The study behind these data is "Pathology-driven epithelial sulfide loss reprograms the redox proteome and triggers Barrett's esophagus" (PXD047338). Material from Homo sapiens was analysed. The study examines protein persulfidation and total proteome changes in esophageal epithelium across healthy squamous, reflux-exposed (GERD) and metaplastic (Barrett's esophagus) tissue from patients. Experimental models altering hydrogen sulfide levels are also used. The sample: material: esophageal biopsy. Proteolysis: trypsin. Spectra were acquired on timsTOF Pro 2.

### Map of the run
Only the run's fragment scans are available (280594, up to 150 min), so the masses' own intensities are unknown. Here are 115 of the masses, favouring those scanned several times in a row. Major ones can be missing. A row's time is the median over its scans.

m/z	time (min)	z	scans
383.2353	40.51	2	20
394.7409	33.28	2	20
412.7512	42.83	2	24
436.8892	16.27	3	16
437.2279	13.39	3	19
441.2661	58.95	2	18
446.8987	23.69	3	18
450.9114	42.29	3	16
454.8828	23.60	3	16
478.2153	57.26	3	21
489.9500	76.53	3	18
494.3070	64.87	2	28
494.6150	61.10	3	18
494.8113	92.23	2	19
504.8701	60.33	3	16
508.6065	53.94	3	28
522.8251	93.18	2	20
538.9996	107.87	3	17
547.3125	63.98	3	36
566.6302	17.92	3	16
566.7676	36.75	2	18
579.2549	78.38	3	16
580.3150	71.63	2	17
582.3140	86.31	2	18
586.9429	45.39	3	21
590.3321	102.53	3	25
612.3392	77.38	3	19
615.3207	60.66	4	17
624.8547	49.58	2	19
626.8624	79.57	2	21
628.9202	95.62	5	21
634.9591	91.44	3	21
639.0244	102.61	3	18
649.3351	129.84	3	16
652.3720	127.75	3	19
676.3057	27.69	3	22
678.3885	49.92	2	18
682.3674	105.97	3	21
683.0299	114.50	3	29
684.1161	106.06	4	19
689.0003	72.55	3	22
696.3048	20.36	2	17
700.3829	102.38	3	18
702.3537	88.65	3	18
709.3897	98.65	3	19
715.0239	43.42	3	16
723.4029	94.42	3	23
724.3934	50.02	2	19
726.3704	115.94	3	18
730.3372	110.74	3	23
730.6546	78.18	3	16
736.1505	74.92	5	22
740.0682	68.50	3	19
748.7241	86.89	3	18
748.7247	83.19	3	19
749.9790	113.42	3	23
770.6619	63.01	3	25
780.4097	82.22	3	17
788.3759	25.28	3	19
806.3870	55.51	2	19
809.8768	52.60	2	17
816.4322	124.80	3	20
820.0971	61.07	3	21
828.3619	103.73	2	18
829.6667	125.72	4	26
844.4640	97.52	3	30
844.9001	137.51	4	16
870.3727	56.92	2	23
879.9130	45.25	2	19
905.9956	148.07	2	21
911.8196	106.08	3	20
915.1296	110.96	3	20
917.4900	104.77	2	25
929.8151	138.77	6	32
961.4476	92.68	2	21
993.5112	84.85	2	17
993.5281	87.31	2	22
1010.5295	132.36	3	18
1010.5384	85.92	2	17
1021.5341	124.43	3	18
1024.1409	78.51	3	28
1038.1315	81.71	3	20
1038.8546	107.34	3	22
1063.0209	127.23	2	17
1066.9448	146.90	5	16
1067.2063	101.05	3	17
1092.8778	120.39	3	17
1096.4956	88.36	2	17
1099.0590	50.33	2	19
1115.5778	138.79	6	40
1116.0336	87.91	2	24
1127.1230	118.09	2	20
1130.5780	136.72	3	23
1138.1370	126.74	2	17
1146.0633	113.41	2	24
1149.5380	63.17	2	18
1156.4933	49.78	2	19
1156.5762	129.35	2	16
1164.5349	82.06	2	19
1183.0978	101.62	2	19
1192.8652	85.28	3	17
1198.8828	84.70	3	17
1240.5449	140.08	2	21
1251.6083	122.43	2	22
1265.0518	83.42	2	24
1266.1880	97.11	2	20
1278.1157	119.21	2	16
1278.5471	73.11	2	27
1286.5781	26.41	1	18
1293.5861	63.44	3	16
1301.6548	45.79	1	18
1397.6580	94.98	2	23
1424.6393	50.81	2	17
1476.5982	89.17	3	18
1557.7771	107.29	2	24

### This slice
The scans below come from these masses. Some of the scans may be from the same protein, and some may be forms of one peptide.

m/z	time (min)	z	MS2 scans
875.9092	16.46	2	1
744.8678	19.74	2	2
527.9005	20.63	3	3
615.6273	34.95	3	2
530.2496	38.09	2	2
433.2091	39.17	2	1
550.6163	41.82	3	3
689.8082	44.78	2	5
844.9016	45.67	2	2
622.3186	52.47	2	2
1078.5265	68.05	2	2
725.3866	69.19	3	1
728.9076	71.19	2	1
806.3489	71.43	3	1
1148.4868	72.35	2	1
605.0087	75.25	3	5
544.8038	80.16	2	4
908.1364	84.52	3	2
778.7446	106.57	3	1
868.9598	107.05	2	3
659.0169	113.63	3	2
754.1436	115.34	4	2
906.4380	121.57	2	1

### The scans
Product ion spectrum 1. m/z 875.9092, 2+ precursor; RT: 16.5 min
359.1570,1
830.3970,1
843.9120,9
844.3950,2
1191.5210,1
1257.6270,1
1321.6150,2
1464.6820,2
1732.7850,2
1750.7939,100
Assignment: SAEAAAEATKNM[Oxidation]EAGAGR
Confidence: weak, 60%
From: Triokinase/FMN cyclase (TKFC, Q3LXA3), if the peptide is right
Assigned peaks:
359.16: b4
1191.52: b12
1321.62: y13
1750.79: precursor

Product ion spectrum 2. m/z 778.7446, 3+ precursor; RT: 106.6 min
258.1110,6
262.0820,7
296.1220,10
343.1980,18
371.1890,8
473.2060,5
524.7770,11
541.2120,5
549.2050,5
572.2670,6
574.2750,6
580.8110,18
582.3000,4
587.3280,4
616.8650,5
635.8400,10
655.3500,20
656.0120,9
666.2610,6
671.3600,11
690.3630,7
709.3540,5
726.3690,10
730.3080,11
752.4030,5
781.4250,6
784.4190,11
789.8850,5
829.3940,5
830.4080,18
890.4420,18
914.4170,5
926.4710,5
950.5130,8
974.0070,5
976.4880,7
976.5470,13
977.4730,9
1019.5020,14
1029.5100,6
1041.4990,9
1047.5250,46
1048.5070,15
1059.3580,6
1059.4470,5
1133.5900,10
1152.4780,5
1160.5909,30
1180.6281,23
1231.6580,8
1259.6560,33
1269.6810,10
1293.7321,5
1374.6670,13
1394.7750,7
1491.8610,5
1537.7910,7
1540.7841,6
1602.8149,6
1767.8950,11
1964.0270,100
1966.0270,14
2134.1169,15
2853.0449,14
Assignment: AEGIPVEM[Oxidation]VVIGDDSAFTVLKK
Confidence: strong, 90%
From: Triokinase/FMN cyclase (TKFC, Q3LXA3)
Assigned peaks:
258.11: b3
343.20: a4
371.19: b4
473.21: internal PVEM[Oxidation]
572.27: internal PVEM[Oxidation]V
582.30: y11-NH3++
974.01: y18-NH3++
1180.63: y11
1491.86: y14
1767.90: y16
1964.03: y18
2134.12: y20

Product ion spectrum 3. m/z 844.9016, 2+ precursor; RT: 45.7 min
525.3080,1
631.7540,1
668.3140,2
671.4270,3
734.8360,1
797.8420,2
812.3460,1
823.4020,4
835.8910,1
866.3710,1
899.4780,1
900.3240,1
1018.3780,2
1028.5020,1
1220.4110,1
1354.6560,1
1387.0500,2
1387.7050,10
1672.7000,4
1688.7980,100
Assignment: GEDLTEEEDGGIIRR
Confidence: weak, 60%
From: Peptidyl-prolyl cis-trans isomerase FKBP4 (FKBP4, Q02790), if the peptide is right
Assigned peaks:
671.43: y6
835.89: precursor-H2O++
1018.38: b9
1387.71: y12
1688.80: precursor

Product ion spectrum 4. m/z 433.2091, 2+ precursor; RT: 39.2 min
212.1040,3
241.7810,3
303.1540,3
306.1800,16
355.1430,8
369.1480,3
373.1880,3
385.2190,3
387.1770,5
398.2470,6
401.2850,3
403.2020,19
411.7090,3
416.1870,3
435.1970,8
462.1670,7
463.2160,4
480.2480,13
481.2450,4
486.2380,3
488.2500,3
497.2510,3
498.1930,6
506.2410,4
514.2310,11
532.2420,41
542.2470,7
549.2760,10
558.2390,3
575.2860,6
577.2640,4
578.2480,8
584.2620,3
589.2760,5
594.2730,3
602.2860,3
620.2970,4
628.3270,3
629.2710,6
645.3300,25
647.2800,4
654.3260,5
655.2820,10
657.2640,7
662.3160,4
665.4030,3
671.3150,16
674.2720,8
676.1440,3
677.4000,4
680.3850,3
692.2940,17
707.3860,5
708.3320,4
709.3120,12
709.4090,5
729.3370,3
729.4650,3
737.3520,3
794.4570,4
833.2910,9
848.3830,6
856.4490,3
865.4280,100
Assignment: GYLGGENR
Confidence: strong, 90%
From: Histone-lysine N-methyltransferase SETD2 (SETD2, Q9BYW2)
Assigned peaks:
306.18: a3
373.19: b4-H2O
514.23: y5-H2O
532.24: y5
577.26: b6
645.33: y6
674.27: b7-NH3

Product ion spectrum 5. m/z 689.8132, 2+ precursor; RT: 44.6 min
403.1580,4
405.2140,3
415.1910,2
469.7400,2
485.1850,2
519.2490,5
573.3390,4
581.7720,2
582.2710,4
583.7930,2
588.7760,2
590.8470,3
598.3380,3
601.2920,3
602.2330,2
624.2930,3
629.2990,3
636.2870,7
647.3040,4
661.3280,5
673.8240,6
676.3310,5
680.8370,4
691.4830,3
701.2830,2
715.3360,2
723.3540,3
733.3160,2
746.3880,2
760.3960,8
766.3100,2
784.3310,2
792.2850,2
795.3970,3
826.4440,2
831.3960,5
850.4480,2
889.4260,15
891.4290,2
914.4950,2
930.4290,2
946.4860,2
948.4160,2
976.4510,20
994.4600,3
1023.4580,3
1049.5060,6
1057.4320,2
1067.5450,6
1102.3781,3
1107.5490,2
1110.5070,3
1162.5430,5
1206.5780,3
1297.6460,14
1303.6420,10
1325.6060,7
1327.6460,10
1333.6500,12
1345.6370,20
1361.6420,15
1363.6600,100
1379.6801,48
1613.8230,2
Assignment: SEWSELQSQER
Confidence: very strong, 99%
From: Tyrosine-protein phosphatase non-receptor type 12 (PTPN12, Q05209)
Assigned peaks:
403.16: b3
415.19: y3-NH3
519.25: y4
581.77: y9++
629.30: y5-H2O
647.30: y5
760.40: y6
889.43: y7
976.45: y8
1057.43: b9-H2O
1162.54: y9

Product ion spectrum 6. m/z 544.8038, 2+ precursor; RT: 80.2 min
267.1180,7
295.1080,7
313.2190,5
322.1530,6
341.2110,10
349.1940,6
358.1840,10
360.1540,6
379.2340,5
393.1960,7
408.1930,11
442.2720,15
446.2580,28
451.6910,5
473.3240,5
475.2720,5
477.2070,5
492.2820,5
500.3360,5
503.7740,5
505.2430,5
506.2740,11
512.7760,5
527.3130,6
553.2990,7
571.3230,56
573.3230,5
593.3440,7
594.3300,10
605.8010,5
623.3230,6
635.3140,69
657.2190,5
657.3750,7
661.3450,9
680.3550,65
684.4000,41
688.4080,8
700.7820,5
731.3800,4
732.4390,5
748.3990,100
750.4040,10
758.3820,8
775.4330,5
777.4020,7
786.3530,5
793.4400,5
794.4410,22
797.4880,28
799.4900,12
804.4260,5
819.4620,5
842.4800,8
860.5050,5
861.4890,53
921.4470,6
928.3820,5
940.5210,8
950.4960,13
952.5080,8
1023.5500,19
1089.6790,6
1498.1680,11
Assignment: GGILIELAM[Oxidation]R
Confidence: very strong, 99%
From: Golgi phosphoprotein 3-like (GOLPH3L, Q9H4A5)
Assigned peaks:
322.15: y2
442.27: y4-CH4SO
506.27: y4
635.31: y5
684.40: y6-CH4SO
731.38: y6-NH3
748.40: y6
797.49: y7-CH4SO
861.49: y7
Probably mixed in: M[Oxidation]FLSFPTTK/2 at m/z 544.28, with b2 295.11, b3 408.19, y4 446.26, y6 680.36, y7 793.44

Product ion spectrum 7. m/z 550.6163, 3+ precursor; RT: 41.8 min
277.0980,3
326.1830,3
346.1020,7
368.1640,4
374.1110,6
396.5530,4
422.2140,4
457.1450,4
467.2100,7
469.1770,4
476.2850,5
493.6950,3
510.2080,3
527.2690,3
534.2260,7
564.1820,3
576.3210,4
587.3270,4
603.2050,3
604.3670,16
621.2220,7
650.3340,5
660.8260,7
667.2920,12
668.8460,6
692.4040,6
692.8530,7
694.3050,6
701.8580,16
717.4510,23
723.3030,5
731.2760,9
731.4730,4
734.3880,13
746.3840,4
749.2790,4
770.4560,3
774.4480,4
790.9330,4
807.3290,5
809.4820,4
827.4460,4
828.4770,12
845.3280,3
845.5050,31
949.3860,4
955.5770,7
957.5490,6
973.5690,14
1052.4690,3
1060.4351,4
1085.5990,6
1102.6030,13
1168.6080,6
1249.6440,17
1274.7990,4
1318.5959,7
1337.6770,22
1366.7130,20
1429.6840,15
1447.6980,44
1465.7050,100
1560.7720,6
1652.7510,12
Assignment: AIESM[Oxidation]EQQLSELKK
Confidence: very strong, 99%
From: Nucleoprotein TPR (TPR, P12270)
Assigned peaks:
604.37: y5
668.85: y11++
717.45: y6
828.48: y7-NH3
845.51: y7
973.57: y8
1085.60: y9-NH3
1102.60: y9
1249.64: y10
1447.70: y12-H2O
1465.71: y12
1560.77: y13-H2O

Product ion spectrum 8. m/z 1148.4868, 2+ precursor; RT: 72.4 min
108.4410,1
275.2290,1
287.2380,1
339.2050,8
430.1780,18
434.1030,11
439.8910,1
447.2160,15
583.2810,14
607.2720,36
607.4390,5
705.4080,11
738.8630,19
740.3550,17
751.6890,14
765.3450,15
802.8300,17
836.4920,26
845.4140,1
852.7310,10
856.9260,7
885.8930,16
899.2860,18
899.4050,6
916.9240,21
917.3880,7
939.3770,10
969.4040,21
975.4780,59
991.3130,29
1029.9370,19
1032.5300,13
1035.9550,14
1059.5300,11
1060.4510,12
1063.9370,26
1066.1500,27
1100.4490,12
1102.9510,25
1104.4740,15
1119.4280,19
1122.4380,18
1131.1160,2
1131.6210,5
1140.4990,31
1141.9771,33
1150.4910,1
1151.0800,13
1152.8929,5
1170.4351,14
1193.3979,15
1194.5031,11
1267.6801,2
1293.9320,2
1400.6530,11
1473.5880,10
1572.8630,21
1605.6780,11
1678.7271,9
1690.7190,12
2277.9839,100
Assignment: unassigned

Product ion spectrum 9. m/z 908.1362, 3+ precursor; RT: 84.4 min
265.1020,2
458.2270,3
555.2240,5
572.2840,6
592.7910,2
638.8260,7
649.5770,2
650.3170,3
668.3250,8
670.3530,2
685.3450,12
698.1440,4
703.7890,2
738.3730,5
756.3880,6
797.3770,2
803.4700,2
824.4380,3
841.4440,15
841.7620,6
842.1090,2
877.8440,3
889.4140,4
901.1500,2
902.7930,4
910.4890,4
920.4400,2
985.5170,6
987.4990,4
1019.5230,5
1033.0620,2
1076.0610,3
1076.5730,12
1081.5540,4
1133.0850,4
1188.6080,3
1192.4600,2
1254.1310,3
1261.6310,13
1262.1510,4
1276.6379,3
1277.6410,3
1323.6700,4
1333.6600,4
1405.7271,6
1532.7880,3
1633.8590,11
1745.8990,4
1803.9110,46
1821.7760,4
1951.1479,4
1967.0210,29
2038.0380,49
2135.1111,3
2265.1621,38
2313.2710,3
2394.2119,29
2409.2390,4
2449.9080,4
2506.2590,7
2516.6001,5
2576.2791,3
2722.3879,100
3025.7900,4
Assignment: SLQENIAYGLTQKPTM[Oxidation]EEITAAAVK
Confidence: strong, 90%
From: Antigen peptide transporter 1 (TAP1, Q03518)
Assigned peaks:
458.23: b4
638.83: y12++
668.33: b6-NH3
685.35: b6
738.37: b7-H2O
756.39: b7
1019.52: y19++
1076.06: y20++
1133.09: y21++
1188.61: y22-H2O++
1261.63: y23++
1276.64: y12
1277.64: y12 isotope
1532.79: y14
1633.86: y15
1803.91: y17
1967.02: y18
2038.04: y19
2265.16: y21
2394.21: y22
2576.28: b24
2722.39: precursor

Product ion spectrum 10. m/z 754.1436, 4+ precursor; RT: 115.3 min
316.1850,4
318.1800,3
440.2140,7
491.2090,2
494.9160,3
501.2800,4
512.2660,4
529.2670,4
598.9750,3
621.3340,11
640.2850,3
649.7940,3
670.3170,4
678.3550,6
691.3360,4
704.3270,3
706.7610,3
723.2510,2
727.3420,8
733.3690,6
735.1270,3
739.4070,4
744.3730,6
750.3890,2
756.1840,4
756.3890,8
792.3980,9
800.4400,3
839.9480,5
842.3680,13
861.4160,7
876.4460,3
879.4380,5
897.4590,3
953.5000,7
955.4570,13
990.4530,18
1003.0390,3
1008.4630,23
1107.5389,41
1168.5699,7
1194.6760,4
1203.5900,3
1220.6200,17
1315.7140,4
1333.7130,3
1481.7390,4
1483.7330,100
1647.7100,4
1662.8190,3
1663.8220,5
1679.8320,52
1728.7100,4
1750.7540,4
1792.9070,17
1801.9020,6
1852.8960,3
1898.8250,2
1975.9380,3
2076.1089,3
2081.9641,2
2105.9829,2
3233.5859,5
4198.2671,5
Assignment: KLELDILPLQEANAELSEKSGM[Oxidation]LQAEK
Confidence: weak, 50%
Also possible: KLELDILPLQEANAELSKESGM[Oxidation]LQAEK - very weak, 10%
From: Nucleoprotein TPR (TPR, P12270), if the peptide is right
Assigned peaks (top candidate):
440.21: y8++
733.37: y13++
739.41: b13++
792.40: y7
861.42: y16++
879.44: y8

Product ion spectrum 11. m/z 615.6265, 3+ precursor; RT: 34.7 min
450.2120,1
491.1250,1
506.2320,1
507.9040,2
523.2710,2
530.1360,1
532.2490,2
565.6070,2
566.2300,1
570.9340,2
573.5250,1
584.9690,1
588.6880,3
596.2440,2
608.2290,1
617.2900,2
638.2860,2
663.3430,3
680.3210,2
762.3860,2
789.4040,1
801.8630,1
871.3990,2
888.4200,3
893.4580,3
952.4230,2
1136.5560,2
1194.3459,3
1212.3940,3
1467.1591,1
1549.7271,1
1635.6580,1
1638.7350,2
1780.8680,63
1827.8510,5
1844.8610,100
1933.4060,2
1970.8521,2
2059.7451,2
Assignment: RYEM[Oxidation]LQDNVEGYRR
Confidence: weak, 60%
From: Nucleoprotein TPR (TPR, P12270), if the peptide is right
Assigned peaks:
532.25: b4-CH4SO
596.24: b4
762.39: y6-NH3
888.42: b7-CH4SO
893.46: y7
952.42: b7
1136.56: y9
1844.86: precursor

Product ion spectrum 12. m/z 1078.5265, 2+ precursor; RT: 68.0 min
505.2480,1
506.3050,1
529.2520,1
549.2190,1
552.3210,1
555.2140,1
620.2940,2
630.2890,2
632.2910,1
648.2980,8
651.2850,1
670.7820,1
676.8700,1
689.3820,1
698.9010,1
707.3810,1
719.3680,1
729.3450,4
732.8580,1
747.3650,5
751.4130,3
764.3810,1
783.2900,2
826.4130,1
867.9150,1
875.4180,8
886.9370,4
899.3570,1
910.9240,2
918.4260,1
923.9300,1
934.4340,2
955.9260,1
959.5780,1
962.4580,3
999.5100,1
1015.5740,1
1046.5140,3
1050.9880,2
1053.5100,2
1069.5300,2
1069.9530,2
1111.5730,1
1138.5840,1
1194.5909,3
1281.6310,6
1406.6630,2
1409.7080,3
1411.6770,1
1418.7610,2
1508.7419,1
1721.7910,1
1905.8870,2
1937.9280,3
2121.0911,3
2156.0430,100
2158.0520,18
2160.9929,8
Assignment: FADGSAVVQSGDTAVM[Oxidation]VTAVSK
Confidence: strong, 90%
From: Polyribonucleotide nucleotidyltransferase 1, mitochondrial (PNPT1, Q8TCS8)
Assigned peaks:
630.29: b7-H2O
648.30: b7
719.37: a8
729.35: b8-H2O
747.37: b8
751.41: y7
875.42: b9
962.46: b10
1069.53: precursor-H2O++
1194.59: y12
1281.63: y13
1409.71: y14
1508.74: y15
1905.89: b20-NH3
1937.93: y20
2156.04: precursor

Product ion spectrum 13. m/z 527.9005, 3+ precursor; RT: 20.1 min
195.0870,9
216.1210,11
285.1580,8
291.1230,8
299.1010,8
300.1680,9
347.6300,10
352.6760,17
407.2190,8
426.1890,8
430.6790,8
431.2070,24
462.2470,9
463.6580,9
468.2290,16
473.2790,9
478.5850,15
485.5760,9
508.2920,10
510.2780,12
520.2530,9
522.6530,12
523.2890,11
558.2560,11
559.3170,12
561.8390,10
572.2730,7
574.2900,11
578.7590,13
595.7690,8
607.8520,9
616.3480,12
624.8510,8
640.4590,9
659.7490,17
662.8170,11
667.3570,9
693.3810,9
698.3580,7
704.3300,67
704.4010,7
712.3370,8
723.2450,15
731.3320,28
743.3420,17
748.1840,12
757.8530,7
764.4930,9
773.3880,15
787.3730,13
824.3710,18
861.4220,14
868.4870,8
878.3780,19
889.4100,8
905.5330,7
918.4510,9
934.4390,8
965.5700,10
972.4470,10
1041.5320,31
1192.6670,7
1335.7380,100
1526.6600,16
Assignment: REGTGTEM[Oxidation]PM[Oxidation]IGDR
Confidence: weak, 60%
From: Peptidyl-prolyl cis-trans isomerase FKBP4 (FKBP4, Q02790), if the peptide is right
Assigned peaks:
352.68: y6++
426.19: y7++
430.68: b8-H2O++
704.33: y6
731.33: b7
787.37: y7-CH4SO
878.38: b8

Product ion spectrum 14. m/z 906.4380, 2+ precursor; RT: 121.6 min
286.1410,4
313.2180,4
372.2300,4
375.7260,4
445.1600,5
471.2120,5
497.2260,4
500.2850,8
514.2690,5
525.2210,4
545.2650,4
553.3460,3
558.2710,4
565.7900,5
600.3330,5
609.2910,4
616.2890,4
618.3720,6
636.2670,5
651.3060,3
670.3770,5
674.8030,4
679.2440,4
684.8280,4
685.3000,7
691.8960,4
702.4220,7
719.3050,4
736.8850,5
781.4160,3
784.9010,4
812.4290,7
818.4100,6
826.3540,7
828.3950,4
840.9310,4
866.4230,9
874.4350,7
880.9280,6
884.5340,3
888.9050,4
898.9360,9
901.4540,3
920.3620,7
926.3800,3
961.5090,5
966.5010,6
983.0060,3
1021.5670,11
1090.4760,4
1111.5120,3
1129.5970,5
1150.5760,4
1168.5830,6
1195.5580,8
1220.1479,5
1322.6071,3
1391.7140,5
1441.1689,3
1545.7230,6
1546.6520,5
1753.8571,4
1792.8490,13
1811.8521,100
Assignment: none found

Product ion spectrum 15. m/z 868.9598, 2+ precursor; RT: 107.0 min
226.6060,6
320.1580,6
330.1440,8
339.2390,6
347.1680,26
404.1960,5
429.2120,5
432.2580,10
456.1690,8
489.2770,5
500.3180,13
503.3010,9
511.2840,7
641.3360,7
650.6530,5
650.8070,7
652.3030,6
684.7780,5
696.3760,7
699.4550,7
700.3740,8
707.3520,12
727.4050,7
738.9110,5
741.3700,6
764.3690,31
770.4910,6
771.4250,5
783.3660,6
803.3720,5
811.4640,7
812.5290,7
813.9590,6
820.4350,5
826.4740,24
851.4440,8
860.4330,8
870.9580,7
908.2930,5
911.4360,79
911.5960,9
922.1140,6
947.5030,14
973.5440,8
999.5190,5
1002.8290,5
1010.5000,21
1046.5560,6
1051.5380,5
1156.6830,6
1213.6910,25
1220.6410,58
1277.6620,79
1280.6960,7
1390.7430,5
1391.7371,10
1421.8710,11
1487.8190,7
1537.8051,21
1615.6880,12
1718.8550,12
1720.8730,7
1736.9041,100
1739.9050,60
Assignment: AQFIGPLVFGGM[Oxidation]NLTR
Confidence: very strong, 99%
From: Phosducin-like protein 3 (PDCL3, Q9H2J4)
Assigned peaks:
330.14: b3-NH3
347.17: b3
700.37: y7-CH4SO
707.35: y6
727.41: b7
764.37: y7
826.47: b8
860.43: precursor-NH3++
911.44: y8
973.54: b9
1010.50: y9
1220.64: y11
1277.66: y12
1390.74: y13
1537.81: y14
1736.90: precursor

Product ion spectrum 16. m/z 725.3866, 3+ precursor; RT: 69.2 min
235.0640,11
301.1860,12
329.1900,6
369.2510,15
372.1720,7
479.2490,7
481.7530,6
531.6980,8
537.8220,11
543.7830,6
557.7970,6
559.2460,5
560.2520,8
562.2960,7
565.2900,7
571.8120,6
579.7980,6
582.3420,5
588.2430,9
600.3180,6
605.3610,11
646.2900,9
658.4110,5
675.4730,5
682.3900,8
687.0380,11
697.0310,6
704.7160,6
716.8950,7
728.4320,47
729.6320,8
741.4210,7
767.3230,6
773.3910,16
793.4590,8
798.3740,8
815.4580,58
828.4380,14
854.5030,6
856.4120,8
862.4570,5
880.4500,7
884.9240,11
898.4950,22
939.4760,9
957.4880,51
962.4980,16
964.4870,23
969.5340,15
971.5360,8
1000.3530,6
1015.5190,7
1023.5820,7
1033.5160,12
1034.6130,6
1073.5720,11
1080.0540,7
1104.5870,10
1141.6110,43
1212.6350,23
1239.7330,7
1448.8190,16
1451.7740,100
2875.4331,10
Assignment: KGAILSEEELAAM[Oxidation]SPTAAAVAK
Confidence: strong, 90%
From: Nucleoprotein TPR (TPR, P12270)
Assigned peaks:
479.25: b9++
481.75: y10++
543.78: y12-H2O++
562.30: b11-H2O++
600.32: y13-H2O++
728.43: y8
815.46: y9
828.44: b8
898.50: y10-CH4SO
939.48: b9-H2O
957.49: b9
962.50: y10
969.53: y11-CH4SO
1015.52: y11-H2O
1104.59: y12
1141.61: b11
1212.64: b12

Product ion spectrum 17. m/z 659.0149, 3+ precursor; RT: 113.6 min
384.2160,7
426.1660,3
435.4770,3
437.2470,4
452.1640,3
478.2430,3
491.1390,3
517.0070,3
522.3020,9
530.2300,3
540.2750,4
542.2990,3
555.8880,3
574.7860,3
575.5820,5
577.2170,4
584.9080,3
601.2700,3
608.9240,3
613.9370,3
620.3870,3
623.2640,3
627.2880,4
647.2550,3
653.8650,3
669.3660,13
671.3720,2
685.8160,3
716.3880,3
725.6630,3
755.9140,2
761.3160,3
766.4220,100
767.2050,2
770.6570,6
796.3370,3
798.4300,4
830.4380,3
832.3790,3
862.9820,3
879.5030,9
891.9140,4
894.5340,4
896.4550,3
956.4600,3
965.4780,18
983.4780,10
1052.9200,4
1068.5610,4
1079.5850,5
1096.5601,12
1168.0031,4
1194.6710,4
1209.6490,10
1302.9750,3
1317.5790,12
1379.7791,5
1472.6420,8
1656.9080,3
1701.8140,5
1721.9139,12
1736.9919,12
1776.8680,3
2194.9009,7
Assignment: GPVDTKPSNSLIPFLSFR
Confidence: strong, 90%
From: Serine/threonine-protein kinase MRCK gamma (CDC42BPG, Q6DT37)
Assigned peaks:
522.30: y4
540.28: b11-NH3++
669.37: y5
766.42: y6
879.50: y7
896.46: b9
965.48: b10-H2O
983.48: b10
1068.56: a11
1096.56: b11
1209.65: b12
1721.91: y15

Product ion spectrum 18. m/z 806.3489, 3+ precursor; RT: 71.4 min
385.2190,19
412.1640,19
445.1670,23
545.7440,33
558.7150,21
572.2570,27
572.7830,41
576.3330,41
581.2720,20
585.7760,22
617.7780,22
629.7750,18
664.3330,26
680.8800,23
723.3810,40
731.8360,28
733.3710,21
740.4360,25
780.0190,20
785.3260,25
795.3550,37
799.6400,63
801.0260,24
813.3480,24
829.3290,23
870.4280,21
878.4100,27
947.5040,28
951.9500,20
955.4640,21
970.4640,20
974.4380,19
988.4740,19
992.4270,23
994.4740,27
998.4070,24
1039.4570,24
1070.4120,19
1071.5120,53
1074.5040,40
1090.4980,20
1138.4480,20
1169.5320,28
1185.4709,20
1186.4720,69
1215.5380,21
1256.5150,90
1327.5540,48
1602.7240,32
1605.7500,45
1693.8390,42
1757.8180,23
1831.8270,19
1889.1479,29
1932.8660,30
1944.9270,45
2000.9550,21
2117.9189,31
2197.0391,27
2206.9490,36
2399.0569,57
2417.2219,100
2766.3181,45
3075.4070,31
Assignment: no confident match

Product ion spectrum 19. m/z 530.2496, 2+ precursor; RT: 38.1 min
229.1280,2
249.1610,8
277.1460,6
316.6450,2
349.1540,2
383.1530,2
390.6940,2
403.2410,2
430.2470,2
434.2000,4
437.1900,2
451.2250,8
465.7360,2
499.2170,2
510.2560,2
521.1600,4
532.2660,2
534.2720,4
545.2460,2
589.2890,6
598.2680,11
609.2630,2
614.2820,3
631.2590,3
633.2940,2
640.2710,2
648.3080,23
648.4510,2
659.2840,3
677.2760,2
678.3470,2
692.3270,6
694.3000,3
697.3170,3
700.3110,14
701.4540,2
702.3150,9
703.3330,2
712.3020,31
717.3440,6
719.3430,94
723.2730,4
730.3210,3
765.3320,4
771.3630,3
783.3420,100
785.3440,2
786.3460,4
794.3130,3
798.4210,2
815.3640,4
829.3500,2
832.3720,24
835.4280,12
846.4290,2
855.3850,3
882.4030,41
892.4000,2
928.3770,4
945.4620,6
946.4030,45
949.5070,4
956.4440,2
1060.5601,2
Assignment: LYANM[Oxidation]FER
Confidence: very strong, 99%
From: Peptidyl-prolyl cis-trans isomerase FKBP4 (FKBP4, Q02790)
Assigned peaks:
249.16: a2
434.20: y3-NH3
451.23: y3
598.27: y4
609.26: b5
648.31: y5-CH4SO
694.30: y5-H2O
712.30: y5
719.34: y6-CH4SO
765.33: y6-H2O
783.34: y6
882.40: y7-CH4SO
928.38: y7-H2O
946.40: y7

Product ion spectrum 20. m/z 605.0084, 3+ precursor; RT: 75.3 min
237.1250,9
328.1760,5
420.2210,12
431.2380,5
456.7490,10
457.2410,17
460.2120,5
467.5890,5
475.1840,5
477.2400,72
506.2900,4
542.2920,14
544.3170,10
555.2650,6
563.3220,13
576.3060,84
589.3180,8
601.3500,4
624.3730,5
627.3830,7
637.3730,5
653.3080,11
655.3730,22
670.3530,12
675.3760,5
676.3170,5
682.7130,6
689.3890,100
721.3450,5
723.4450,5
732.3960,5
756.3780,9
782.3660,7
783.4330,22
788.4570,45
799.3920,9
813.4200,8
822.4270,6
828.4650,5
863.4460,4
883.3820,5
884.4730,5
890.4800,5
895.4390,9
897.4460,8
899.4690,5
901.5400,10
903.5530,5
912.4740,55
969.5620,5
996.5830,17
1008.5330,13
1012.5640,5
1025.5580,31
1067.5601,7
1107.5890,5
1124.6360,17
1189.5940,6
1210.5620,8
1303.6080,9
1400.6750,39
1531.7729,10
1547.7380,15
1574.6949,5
Assignment: LDKGQIQEIVLVGGSTR
Confidence: very strong, 99%
From: Heat shock-related 70 kDa protein 2 (HSPA2, P54652)
Assigned peaks:
420.22: y4
460.21: y5-NH3
477.24: y5
542.29: b5
576.31: y6
627.38: a6
637.37: b6-H2O
655.37: b6
689.39: y7
783.43: b7
788.46: y8
895.44: b8-NH3
901.54: y9
912.47: b8
1008.53: b9-NH3
1012.56: y10-H2O
1025.56: b9
1107.59: b10-NH3
1124.64: b10

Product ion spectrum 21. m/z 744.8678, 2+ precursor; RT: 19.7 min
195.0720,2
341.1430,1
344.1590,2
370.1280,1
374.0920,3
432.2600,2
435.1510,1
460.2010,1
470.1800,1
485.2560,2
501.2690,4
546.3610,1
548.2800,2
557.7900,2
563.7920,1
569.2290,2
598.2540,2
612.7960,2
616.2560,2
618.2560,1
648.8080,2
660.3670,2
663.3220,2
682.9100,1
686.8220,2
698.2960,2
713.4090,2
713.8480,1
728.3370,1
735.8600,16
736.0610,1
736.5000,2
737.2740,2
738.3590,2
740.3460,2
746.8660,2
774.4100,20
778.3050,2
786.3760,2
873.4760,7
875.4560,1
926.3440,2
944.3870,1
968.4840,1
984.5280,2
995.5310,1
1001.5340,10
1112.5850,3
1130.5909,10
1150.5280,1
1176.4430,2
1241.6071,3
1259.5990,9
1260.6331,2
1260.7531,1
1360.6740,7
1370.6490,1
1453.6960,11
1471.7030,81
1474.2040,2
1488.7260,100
Assignment: QTEEQVNDLKER
Confidence: very strong, 99%
From: Nucleoprotein TPR (TPR, P12270)
Assigned peaks:
341.14: b3-H2O
432.26: y3
470.18: b4-H2O
501.27: y8++
598.25: b5-H2O
616.26: b5
648.81: b11-H2O++
660.37: y5
698.30: b6-NH3
735.86: precursor-H2O++
774.41: y6
873.48: y7
944.39: b8
984.53: y8-NH3
1001.53: y8
1112.59: y9-H2O
1130.59: y9
1241.61: y10-H2O
1259.60: y10
1360.67: y11
1488.73: precursor

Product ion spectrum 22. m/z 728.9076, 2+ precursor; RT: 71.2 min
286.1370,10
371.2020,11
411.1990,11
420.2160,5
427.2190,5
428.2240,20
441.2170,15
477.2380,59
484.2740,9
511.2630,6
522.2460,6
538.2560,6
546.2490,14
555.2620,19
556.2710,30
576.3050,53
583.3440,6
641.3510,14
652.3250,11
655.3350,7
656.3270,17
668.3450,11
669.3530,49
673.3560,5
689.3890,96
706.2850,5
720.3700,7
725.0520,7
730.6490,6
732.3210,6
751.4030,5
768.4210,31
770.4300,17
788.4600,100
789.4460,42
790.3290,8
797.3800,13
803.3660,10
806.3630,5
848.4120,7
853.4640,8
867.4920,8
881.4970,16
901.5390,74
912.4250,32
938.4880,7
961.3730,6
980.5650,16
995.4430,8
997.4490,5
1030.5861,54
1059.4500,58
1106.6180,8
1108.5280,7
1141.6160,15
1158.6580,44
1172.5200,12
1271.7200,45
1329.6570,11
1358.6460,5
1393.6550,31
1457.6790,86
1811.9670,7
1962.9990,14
Relative to scan 20, this peptide measures about 356.20 Da lighter. The peaks in common include scan 20's y4, y5, y6, y7, y8 and y9. Shifted by that mass: scan 20's b8 to 556.27 (b5 here), b9 to 669.35 (b6 here), b10 to 768.42 (b7 here).
Assignment: GQIQEIVLVGGSTR
Confidence: very strong, 99%
From: Heat shock-related 70 kDa protein 2 (HSPA2, P54652)
Assigned peaks:
420.22: y4
477.24: y5
484.27: internal IQEI
538.26: b5-H2O
556.27: b5
576.31: y6
652.33: b6-NH3
669.35: b6
689.39: y7
751.40: b7-NH3
768.42: b7
788.46: y8
881.50: b8
901.54: y9
980.57: b9
1030.59: y10
1141.62: y11-NH3
1271.72: y12

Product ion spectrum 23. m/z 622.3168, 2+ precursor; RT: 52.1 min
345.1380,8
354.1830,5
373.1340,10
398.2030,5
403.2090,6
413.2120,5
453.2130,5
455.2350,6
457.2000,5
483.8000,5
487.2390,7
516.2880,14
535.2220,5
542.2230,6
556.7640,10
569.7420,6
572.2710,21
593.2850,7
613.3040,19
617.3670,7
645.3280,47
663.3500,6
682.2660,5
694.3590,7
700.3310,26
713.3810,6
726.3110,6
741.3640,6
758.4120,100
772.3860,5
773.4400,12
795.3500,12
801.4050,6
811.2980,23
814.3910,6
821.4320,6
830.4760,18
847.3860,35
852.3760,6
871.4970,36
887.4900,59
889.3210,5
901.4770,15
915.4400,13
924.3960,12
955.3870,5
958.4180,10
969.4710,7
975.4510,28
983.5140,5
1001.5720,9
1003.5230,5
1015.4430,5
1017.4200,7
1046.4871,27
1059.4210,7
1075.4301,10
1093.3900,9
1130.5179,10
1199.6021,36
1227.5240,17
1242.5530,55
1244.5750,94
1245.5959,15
Assignment: AGDEILEINNR
Confidence: very strong, 99%
From: Rho guanine nucleotide exchange factor TIAM1 (TIAM1, Q13009)
Assigned peaks:
345.14: a4
373.13: b4
516.29: y4
613.30: precursor-H2O++
645.33: y5
758.41: y6
871.50: y7
983.51: y8-NH3

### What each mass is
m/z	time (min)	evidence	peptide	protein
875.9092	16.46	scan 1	SAEAAAEATKNM[Oxidation]EAGAGR (uncertain)	TKFC, if the peptide is right
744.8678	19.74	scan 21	QTEEQVNDLKER	TPR
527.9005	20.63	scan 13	REGTGTEM[Oxidation]PM[Oxidation]IGDR (uncertain)	FKBP4, if the peptide is right
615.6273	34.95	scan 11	RYEM[Oxidation]LQDNVEGYRR (uncertain)	TPR, if the peptide is right
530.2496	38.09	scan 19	LYANM[Oxidation]FER	FKBP4
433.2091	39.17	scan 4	GYLGGENR	SETD2
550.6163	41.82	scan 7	AIESM[Oxidation]EQQLSELKK	TPR
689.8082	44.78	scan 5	SEWSELQSQER	PTPN12
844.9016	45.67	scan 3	GEDLTEEEDGGIIRR (uncertain)	FKBP4, if the peptide is right
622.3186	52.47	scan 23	AGDEILEINNR	TIAM1
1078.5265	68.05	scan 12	FADGSAVVQSGDTAVM[Oxidation]VTAVSK	PNPT1
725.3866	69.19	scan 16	KGAILSEEELAAM[Oxidation]SPTAAAVAK	TPR
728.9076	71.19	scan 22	GQIQEIVLVGGSTR	HSPA2
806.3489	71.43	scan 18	unassigned	-
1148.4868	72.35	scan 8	unassigned	-
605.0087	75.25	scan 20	LDKGQIQEIVLVGGSTR	HSPA2
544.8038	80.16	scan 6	GGILIELAM[Oxidation]R	GOLPH3L
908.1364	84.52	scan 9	SLQENIAYGLTQKPTM[Oxidation]EEITAAAVK	TAP1
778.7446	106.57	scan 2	AEGIPVEM[Oxidation]VVIGDDSAFTVLKK	TKFC
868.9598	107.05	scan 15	AQFIGPLVFGGM[Oxidation]NLTR	PDCL3
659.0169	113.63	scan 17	GPVDTKPSNSLIPFLSFR	CDC42BPG
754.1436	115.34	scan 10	KLELDILPLQEANAELSEKSGM[Oxidation]LQAEK (uncertain)	TPR, if the peptide is right
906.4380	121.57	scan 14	unassigned	-

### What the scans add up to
- Scans 7, 16 and 21: 3 peptides of Nucleoprotein TPR (TPR, P12270). These scans cover residues 366-387, 943-954 and 1025-1038 of its 2363 residues. Scans 10 and 11 may belong here too.
- Scans 20 and 22: 2 peptides of Heat shock-related 70 kDa protein 2 (HSPA2, P54652). These scans cover residues 329-345 of its 639 residues.